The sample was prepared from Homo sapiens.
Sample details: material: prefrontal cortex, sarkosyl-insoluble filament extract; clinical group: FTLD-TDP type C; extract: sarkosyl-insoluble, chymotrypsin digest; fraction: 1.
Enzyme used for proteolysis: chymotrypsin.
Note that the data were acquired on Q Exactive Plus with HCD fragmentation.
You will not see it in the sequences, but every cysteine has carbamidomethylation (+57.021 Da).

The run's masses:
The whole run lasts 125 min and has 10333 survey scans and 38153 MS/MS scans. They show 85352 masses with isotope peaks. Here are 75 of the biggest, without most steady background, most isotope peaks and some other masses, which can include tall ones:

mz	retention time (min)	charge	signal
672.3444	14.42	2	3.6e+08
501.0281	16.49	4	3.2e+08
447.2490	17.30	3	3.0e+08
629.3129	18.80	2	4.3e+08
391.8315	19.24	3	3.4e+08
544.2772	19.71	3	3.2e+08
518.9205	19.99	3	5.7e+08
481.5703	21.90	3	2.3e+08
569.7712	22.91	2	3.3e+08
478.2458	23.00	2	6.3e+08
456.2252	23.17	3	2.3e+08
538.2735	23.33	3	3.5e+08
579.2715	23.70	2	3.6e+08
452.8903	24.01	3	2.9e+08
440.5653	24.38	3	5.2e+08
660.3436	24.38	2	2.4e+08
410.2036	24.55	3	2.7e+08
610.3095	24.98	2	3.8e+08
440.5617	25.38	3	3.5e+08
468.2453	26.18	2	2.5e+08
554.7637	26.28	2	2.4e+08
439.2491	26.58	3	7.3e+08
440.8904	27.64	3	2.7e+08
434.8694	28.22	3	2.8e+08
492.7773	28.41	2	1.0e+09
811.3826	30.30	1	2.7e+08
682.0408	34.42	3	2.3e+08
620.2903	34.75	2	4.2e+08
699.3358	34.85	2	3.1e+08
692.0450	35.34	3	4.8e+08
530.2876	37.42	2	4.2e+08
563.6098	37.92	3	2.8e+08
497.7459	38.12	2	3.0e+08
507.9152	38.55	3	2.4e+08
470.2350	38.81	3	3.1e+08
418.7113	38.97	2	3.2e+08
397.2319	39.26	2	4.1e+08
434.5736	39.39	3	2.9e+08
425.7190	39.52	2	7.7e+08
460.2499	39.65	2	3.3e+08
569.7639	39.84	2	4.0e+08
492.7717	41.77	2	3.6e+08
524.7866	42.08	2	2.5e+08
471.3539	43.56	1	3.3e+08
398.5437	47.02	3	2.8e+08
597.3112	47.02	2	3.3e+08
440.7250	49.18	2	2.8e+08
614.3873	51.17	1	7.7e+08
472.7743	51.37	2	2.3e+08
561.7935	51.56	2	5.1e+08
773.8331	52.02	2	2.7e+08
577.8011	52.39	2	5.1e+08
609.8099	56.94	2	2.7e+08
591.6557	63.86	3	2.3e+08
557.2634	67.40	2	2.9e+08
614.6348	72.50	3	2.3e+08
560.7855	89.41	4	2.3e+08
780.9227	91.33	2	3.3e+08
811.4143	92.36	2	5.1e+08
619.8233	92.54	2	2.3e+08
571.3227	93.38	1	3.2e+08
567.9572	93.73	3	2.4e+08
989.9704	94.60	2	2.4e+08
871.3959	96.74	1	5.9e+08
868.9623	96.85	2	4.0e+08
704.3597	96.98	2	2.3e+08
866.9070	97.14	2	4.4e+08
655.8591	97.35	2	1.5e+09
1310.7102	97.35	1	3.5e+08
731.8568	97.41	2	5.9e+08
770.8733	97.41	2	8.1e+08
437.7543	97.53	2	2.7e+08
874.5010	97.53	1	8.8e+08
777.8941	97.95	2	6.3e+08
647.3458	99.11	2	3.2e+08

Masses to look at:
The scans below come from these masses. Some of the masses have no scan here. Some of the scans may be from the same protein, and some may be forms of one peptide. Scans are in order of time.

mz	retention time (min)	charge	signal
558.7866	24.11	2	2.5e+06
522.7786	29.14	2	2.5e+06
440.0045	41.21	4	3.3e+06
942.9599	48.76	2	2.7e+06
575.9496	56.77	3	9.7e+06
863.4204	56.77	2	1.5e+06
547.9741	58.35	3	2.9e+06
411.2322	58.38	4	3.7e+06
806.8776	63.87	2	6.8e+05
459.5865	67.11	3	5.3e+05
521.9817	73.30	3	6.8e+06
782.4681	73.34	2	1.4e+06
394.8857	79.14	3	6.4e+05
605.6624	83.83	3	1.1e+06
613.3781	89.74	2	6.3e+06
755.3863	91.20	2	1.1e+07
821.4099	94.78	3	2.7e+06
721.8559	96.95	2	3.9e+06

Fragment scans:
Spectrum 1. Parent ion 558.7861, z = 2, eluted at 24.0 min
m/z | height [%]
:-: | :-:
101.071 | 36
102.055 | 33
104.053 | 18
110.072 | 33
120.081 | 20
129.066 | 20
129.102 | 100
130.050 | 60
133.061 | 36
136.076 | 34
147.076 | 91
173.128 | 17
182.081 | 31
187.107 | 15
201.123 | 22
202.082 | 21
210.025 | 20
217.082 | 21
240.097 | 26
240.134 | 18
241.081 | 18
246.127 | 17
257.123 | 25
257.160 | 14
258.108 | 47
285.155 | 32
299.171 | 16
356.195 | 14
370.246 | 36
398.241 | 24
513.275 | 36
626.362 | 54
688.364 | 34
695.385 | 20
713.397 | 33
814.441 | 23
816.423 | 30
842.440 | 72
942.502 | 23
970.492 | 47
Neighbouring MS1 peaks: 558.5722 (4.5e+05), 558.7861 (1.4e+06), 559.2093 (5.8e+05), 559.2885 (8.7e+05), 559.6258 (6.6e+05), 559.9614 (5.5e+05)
Fragment ions:
147.076  y1
129.066  b2
513.275  b5
626.362  b6
713.397  b7
842.440  b8
970.492  b9
130.050  y1-NH3
257.123  y2-H2O
258.108  y2-NH3
695.385  b7-H2O
101.071  a2
814.441  a8
942.502  a9
102.055  immonium E
Top hit: GARVELSEQQ, probability 90%

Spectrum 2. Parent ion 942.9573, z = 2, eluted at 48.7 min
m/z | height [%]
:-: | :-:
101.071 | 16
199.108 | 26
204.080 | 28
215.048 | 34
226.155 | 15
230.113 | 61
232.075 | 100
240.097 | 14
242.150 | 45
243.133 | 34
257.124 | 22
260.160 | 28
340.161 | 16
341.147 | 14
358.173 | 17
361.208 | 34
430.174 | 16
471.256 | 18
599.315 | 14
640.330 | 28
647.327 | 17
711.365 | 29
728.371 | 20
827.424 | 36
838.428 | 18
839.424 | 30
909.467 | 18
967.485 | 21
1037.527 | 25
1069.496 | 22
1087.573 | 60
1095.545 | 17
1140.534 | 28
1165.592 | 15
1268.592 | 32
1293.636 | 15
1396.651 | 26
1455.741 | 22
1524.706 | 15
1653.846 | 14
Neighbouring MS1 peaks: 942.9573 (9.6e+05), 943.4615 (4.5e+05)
Fragment ions:
260.160  y2
361.208  y3
1455.741  y13
728.371  y13++
1653.846  y15
827.424  y15++
232.075  b2
430.174  b4
1069.496  b10
1140.534  b11
1268.592  b12
1396.651  b13
1524.706  b14
242.150  y2-H2O
243.133  y2-NH3
471.256  y4-H2O
599.315  y5-H2O
204.080  a2
199.108  int(PT)
226.155  int(PK)
230.113  int(QT)
257.124  int(QQ)
340.161  int(QQT-H2O)
358.173  int(QQT)
640.330  int(PKEDGL)
101.071  immonium Q
Top hit: ACPTPKEDGLAQQQTQL, probability 99%
From: Fatty acid synthase (FASN, P49327)

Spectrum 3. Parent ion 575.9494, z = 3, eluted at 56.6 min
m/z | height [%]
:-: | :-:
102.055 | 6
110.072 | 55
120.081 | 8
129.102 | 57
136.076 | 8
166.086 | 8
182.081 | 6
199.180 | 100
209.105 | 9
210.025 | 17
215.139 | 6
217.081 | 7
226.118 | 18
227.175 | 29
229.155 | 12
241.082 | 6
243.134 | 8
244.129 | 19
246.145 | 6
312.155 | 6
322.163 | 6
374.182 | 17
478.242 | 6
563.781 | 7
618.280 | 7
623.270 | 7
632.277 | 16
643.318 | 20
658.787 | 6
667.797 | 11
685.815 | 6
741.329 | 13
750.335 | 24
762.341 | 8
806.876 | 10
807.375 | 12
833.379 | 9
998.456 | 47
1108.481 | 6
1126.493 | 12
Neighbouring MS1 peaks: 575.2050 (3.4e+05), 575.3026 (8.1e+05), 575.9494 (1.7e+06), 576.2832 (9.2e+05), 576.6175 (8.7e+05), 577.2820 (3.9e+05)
Fragment ions:
166.086  y1
374.182  y3
643.318  y6
322.163  y6++
998.456  y9
563.781  y10++
685.815  y12++
750.335  y13++
806.876  y14++
227.175  b2
741.329  y13-H2O++
199.180  a2
215.139  int(LE-CO)
243.134  int(LE)
244.129  int(DK)
478.242  int(PTAHA)
102.055  immonium E
110.072  immonium H
120.081  immonium F
807.375  y14++ isotope
Top hit: LLEEDKPEEPTAHAF, probability 99%
From: Fatty acid synthase (FASN, P49327)

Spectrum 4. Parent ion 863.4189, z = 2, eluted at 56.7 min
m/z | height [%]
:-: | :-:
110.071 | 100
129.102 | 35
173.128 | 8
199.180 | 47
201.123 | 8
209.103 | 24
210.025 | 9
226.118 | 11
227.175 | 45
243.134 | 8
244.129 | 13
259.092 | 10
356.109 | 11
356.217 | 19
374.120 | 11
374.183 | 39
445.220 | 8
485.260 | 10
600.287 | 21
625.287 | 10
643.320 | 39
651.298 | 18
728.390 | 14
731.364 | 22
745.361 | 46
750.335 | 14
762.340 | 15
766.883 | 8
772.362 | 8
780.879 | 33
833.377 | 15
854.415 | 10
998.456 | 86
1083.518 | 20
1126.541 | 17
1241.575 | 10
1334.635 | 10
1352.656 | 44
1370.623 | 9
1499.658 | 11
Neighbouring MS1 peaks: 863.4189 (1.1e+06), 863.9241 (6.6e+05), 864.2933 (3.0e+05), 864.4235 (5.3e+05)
Same neutral mass as scan 3, at another charge and at about the same time. The peaks in common include scan 3's b2, y3, y6, y9 and y13++.
Fragment ions:
374.183  y3
445.220  y4
643.320  y6
772.362  y7
998.456  y9
1126.541  y10
1241.575  y11
1370.623  y12
1499.658  y13
750.335  y13++
227.175  b2
356.217  b3
485.260  b4
600.287  b5
1083.518  b9
1352.656  b12
745.361  b13++
780.879  b14++
1334.635  b12-H2O
199.180  a2
854.415  precursor-H2O++
209.103  int(AH)
243.134  int(LE)
244.129  int(DK)
259.092  int(EE)
356.109  int(EED-H2O)
374.120  int(EED)
110.071  immonium H
Top hit: LLEEDKPEEPTAHAF, probability 99%
From: Fatty acid synthase (FASN, P49327)

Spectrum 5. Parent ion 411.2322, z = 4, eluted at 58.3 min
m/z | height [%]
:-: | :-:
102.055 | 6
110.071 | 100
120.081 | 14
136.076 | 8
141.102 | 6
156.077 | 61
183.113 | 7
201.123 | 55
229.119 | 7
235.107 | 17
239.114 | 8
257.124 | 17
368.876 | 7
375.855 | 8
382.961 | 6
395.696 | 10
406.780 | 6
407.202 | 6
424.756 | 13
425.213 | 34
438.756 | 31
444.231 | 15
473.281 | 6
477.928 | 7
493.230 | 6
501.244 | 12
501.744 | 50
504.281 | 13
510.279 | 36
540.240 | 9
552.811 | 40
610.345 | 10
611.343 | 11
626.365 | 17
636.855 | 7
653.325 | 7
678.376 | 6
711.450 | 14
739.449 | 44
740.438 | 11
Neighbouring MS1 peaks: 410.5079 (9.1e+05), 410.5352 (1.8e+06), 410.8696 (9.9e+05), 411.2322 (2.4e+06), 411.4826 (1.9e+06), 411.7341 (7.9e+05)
Fragment ions:
156.077  y1
257.124  y2
425.213  y4
540.240  y5
653.325  y6
395.696  y7++
477.928  y13+++
510.279  y14+++
382.961  y14++++
739.449  b7
239.114  y2-H2O
407.202  y4-H2O
711.450  a7
183.113  int(VT-H2O)
201.123  int(VT)
229.119  int(ID)
626.365  int(PTRVTA)
110.071  immonium H
Top hit: LPTRVTAIHIDPATH, probability 99%
From: Fatty acid synthase (FASN, P49327)

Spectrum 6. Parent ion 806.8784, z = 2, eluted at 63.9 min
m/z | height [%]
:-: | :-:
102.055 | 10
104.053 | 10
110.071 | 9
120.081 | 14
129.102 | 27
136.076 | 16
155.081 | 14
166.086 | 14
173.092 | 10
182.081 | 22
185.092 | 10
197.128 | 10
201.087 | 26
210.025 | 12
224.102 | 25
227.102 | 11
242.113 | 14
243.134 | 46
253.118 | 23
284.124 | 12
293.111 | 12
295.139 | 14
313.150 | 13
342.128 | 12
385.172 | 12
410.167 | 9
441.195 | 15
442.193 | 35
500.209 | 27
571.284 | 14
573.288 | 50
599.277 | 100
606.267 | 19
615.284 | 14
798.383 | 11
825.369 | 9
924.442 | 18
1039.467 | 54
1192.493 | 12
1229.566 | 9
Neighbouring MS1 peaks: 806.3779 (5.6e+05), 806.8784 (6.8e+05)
Fragment ions:
573.288  y6
500.209  b5
599.277  b6
825.369  b8
924.442  b9
1039.467  b10
243.134  y2-H2O
571.284  a6
224.102  int(PGS-H2O)
242.113  int(PGS)
313.150  int(PGSA)
441.195  int(PEVD)
442.193  int(PGSAE)
102.055  immonium E
110.071  immonium H
Top hit: SSTSHVPEVDPGSAEL with an M+1 precursor, probability 90%
From: Fatty acid synthase (FASN, P49327)

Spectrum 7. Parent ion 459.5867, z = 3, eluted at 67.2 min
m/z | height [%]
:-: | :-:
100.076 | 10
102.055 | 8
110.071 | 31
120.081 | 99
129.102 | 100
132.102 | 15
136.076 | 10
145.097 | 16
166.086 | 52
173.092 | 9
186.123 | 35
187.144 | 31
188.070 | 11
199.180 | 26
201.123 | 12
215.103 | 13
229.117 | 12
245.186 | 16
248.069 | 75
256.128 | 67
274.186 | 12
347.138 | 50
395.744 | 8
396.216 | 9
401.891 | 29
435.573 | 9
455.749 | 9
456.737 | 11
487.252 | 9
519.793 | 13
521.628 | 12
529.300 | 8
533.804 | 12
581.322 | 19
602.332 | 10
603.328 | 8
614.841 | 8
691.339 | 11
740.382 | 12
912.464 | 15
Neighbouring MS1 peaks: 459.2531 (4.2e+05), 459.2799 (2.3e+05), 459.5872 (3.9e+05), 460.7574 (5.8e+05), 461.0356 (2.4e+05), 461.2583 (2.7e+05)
Fragment ions:
166.086  y1
533.804  y9++
602.332  y10++
401.891  y10+++
435.573  y11+++
173.092  b2
912.464  b8
456.737  b8++
145.097  a2
102.055  immonium E
110.071  immonium H
120.081  immonium F
Top hit: ATHGRFLEIGKF with an M+1 precursor, probability 80%
From: Fatty acid synthase (FASN, P49327), if the peptide is right

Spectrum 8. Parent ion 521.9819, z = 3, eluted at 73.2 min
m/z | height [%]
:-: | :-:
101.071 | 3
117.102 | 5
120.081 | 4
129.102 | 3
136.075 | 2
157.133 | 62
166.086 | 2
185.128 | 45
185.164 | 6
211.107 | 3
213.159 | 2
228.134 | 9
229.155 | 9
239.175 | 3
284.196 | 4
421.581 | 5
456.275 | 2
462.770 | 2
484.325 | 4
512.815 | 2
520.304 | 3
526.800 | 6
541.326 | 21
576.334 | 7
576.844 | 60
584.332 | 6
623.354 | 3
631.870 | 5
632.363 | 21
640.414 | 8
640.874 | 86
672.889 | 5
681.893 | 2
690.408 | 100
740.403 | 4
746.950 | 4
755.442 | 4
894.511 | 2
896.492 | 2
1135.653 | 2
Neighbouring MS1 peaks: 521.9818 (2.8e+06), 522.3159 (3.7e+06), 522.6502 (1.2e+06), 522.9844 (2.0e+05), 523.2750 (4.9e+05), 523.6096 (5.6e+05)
Fragment ions:
229.155  y2
484.325  y4
640.414  y6
755.442  y7
456.275  y8++
512.815  y9++
541.326  y10++
576.844  y11++
640.874  y12++
690.408  y13++
746.950  y14++
185.128  b2
284.196  b3
462.770  b9++
894.511  y8-NH3
1135.653  y11-NH3
631.870  y12-H2O++
632.363  y12-NH3++
681.893  y13-NH3++
157.133  a2
185.164  int(LV-CO)
213.159  int(LV)
228.134  int(VQ)
101.071  immonium Q
Top hit: ALVQAGIRDGVVRPL, probability 99%
From: Fatty acid synthase (FASN, P49327)

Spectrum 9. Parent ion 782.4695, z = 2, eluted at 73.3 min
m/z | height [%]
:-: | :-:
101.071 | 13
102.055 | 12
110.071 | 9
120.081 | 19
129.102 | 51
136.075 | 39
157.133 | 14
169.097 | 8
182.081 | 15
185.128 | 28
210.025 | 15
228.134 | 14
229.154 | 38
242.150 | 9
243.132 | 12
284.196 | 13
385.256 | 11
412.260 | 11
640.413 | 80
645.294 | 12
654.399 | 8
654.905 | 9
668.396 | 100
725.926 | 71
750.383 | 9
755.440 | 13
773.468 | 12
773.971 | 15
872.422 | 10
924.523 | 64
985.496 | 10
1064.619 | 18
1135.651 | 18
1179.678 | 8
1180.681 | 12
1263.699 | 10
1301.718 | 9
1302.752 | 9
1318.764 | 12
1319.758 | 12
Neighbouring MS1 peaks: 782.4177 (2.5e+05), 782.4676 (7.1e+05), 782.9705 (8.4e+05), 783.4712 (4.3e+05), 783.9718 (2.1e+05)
The same neutral mass as scan 8, at another charge and at about the same time. Shared peaks include scan 8's b2, b3, y2, y6 and y7.
Fragment ions:
229.154  y2
385.256  y3
640.413  y6
755.440  y7
185.128  b2
284.196  b3
924.523  b9
1179.678  b12
668.396  b13++
1064.619  y10-NH3
1135.651  y11-NH3
1318.764  b13-NH3
157.133  a2
773.468  precursor-H2O++
228.134  int(VQ)
242.150  int(AGI)
101.071  immonium Q
773.971  precursor-H2O++ isotope
1180.681  b12 isotope
1319.758  b13-NH3 isotope
Top hit: ALVQAGIRDGVVRPL, probability 98%
From: Fatty acid synthase (FASN, P49327)

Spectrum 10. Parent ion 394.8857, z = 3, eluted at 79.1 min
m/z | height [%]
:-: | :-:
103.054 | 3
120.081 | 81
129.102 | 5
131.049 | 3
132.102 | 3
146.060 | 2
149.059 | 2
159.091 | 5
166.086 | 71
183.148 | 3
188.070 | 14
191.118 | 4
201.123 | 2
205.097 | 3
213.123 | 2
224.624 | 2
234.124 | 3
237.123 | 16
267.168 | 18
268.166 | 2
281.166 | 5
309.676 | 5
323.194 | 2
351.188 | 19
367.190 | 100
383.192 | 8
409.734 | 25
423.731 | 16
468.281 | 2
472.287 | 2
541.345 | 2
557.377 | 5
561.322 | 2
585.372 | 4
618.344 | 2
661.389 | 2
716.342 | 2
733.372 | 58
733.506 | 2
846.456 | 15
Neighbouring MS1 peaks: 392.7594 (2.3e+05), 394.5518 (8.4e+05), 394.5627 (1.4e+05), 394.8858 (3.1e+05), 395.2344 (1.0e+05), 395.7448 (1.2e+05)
Fragment ions:
166.086  y1
237.123  y2
351.188  b3
224.624  b4++
561.322  b5
281.166  b5++
618.344  b6
309.676  b6++
733.372  b7
367.190  b7++
846.456  b8
423.731  b8++
716.342  b7-NH3
323.194  a3
268.166  int(PLG)
383.192  int(PLGD)
120.081  immonium F
Top hit: RGHPLGDIVAF with an M+1 precursor, probability 99%
From: Fatty acid synthase (FASN, P49327)

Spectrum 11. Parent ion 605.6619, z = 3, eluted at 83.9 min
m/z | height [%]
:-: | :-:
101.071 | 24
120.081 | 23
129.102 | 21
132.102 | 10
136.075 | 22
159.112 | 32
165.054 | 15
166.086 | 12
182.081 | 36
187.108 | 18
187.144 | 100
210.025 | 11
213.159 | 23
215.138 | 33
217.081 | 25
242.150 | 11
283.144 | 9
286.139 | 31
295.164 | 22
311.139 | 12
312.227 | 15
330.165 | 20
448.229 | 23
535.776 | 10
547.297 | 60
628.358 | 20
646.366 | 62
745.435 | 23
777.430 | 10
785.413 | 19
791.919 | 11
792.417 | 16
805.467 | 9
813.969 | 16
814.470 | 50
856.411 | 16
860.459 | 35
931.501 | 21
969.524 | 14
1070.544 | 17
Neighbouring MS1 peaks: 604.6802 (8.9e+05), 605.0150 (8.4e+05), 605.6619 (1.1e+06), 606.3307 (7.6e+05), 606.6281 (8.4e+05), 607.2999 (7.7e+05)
Fragment ions:
448.229  y3
547.297  y4
646.366  y5
745.435  y6
860.459  y7
931.501  y8
215.138  b2
785.413  b7
1070.544  b10
535.776  b10++
628.358  y5-H2O
791.919  y14-H2O++
792.417  y14-NH3++
187.144  a2
159.112  int(VS-CO)
187.108  int(VS)
242.150  int(LQ)
286.139  int(VAD)
101.071  immonium Q
Top hit: TLQDKAQVADVVVSRW, probability 99%
From: Fatty acid synthase (FASN, P49327)

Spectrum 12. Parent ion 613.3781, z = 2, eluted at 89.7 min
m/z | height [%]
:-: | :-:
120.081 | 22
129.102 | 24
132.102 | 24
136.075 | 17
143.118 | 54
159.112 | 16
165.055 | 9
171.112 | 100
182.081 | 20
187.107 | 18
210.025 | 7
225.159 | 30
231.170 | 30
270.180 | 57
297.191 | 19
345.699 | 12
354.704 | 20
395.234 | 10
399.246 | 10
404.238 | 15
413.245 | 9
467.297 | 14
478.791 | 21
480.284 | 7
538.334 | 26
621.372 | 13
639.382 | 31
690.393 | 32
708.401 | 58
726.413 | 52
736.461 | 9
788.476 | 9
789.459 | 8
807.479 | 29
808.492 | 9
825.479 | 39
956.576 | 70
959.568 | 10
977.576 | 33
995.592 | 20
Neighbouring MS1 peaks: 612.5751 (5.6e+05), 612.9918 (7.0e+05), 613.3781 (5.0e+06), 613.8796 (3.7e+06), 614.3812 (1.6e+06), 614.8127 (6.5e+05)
Fragment ions:
132.102  y1
231.170  y2
956.576  y10
478.791  y10++
171.112  b2
270.180  b3
995.592  b11
977.576  b11-H2O
143.118  a2
159.112  int(SV-CO)
187.107  int(SV)
297.191  int(PAK)
467.297  int(PAKGL)
538.334  int(PAKGLA)
Top hit: GLVPAKGLATSVL, probability 99%
From: Fatty acid synthase (FASN, P49327)

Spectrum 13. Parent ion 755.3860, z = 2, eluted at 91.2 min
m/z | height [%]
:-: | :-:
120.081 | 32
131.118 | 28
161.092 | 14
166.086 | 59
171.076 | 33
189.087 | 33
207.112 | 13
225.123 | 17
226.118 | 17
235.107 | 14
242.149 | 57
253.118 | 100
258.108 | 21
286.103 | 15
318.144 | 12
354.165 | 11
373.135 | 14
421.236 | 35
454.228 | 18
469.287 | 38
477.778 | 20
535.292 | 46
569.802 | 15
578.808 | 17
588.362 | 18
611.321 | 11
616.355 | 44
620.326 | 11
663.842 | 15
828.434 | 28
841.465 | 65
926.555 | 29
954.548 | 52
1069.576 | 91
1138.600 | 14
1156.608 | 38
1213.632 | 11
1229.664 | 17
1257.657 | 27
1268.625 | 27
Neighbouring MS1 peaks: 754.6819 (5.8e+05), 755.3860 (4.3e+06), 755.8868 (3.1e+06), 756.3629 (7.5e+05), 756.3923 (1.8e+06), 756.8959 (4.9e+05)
Fragment ions:
166.086  y1
253.118  y2
354.165  y3
1268.625  y11
242.149  b2
469.287  b4
616.355  b5
841.465  b7
421.236  b7++
954.548  b8
477.778  b8++
1069.576  b9
535.292  b9++
1156.608  b10
578.808  b10++
1257.657  b11
235.107  y2-H2O
225.123  b2-NH3
1138.600  b10-H2O
569.802  b10-H2O++
620.326  b11-H2O++
663.842  b12-H2O++
588.362  a5
926.555  a8
1229.664  a11
161.092  int(ST-CO)
171.076  int(ST-H2O)
189.087  int(ST)
226.118  int(PQ)
454.228  int(PQLD)
120.081  immonium F
Top hit: LQARFPQLDSTSF, probability 99%
From: Fatty acid synthase (FASN, P49327)

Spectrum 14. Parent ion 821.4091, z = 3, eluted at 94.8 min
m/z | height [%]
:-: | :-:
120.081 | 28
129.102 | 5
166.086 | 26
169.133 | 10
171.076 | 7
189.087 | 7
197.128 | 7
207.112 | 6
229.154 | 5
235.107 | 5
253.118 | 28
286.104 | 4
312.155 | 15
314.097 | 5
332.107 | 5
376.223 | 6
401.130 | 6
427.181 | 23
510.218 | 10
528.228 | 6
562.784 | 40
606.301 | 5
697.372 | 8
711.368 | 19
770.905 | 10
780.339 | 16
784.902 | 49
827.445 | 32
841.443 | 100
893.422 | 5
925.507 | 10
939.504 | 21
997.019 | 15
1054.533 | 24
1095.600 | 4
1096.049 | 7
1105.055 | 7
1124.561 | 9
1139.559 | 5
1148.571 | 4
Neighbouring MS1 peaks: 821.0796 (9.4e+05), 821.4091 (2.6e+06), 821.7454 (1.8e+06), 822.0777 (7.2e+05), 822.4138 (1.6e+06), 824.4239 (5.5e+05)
Fragment ions:
166.086  y1
253.118  y2
780.339  y7
893.422  y8
1124.561  b9
562.784  b9++
606.301  b10++
711.368  b12++
784.902  b13++
841.443  b14++
939.504  b16++
997.019  b17++
1054.533  b18++
1105.055  b19++
1148.571  b20++
235.107  y2-H2O
1096.049  b19-H2O++
1139.559  b20-H2O++
169.133  int(PV-CO)
171.076  int(TS-H2O)
189.087  int(TS)
197.128  int(PV)
312.155  int(PVD)
314.097  int(DDT-H2O)
332.107  int(DDT)
427.181  int(PVDD)
528.228  int(PVDDT)
120.081  immonium F
Top hit: LCRRPTPQDSPIFLPVDDTSF with an M+1 precursor, probability 99%
From: Fatty acid synthase (FASN, P49327)

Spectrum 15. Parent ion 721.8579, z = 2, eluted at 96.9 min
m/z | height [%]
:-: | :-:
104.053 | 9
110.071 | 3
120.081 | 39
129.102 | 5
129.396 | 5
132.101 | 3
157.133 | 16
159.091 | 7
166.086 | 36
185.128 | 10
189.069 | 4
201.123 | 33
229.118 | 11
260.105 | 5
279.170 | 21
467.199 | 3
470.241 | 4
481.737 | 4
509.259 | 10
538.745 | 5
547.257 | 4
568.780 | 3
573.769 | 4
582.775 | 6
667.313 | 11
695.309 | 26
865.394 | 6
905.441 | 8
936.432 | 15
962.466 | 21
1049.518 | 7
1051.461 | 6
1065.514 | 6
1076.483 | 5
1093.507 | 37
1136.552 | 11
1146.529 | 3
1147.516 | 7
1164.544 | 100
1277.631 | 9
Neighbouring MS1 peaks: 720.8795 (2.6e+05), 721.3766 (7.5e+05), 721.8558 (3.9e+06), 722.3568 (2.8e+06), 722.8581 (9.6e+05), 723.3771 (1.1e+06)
Fragment ions:
166.086  y1
279.170  y2
229.118  b2
695.309  b6
905.441  b8
962.466  b9
481.737  b9++
1093.507  b10
547.257  b10++
1164.544  b11
582.775  b11++
1277.631  b12
1076.483  b10-NH3
538.745  b10-NH3++
1146.529  b11-H2O
1147.516  b11-NH3
573.769  b11-H2O++
201.123  a2
667.313  a6
1065.514  a10
1136.552  a11
157.133  int(AI-CO)
185.128  int(AI)
189.069  int(GM)
260.105  int(GMA)
467.199  int(SQNH)
470.241  int(PLGMA)
104.053  immonium M
110.071  immonium H
120.081  immonium F
Top hit: DLSQNHPLGMAIF, probability 99%
From: Fatty acid synthase (FASN, P49327)

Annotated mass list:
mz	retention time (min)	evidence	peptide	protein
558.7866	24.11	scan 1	GARVELSEQQ	-
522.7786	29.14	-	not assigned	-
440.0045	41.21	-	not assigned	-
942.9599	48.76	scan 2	ACPTPKEDGLAQQQTQL	FASN
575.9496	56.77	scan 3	LLEEDKPEEPTAHAF	FASN
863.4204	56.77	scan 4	LLEEDKPEEPTAHAF	FASN
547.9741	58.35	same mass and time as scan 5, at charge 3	LPTRVTAIHIDPATH	FASN
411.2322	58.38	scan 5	LPTRVTAIHIDPATH	FASN
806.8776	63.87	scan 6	SSTSHVPEVDPGSAEL with an M+1 precursor	FASN
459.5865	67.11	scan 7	ATHGRFLEIGKF with an M+1 precursor (uncertain)	FASN, if the peptide is right
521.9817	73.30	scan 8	ALVQAGIRDGVVRPL	FASN
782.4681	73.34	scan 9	ALVQAGIRDGVVRPL	FASN
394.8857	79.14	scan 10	RGHPLGDIVAF with an M+1 precursor	FASN
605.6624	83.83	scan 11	TLQDKAQVADVVVSRW	FASN
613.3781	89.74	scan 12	GLVPAKGLATSVL	FASN
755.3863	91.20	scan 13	LQARFPQLDSTSF	FASN
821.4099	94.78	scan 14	LCRRPTPQDSPIFLPVDDTSF with an M+1 precursor	FASN
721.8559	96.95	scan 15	DLSQNHPLGMAIF	FASN

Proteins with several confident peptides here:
- Scans 2, 3, 4, 5, 6, 8, 9, 10, 11, 12, 13, 14 and 15: 11 peptides of Fatty acid synthase (FASN, P49327). These scans cover residues 1048-1062, 1068-1083, 1349-1359, 1402-1422, 1478-1493, 1518-1532, 1615-1627, 1708-1720, 1773-1785, 1812-1826 and 2201-2217 of its 2511 residues. Scan 7 may belong here too.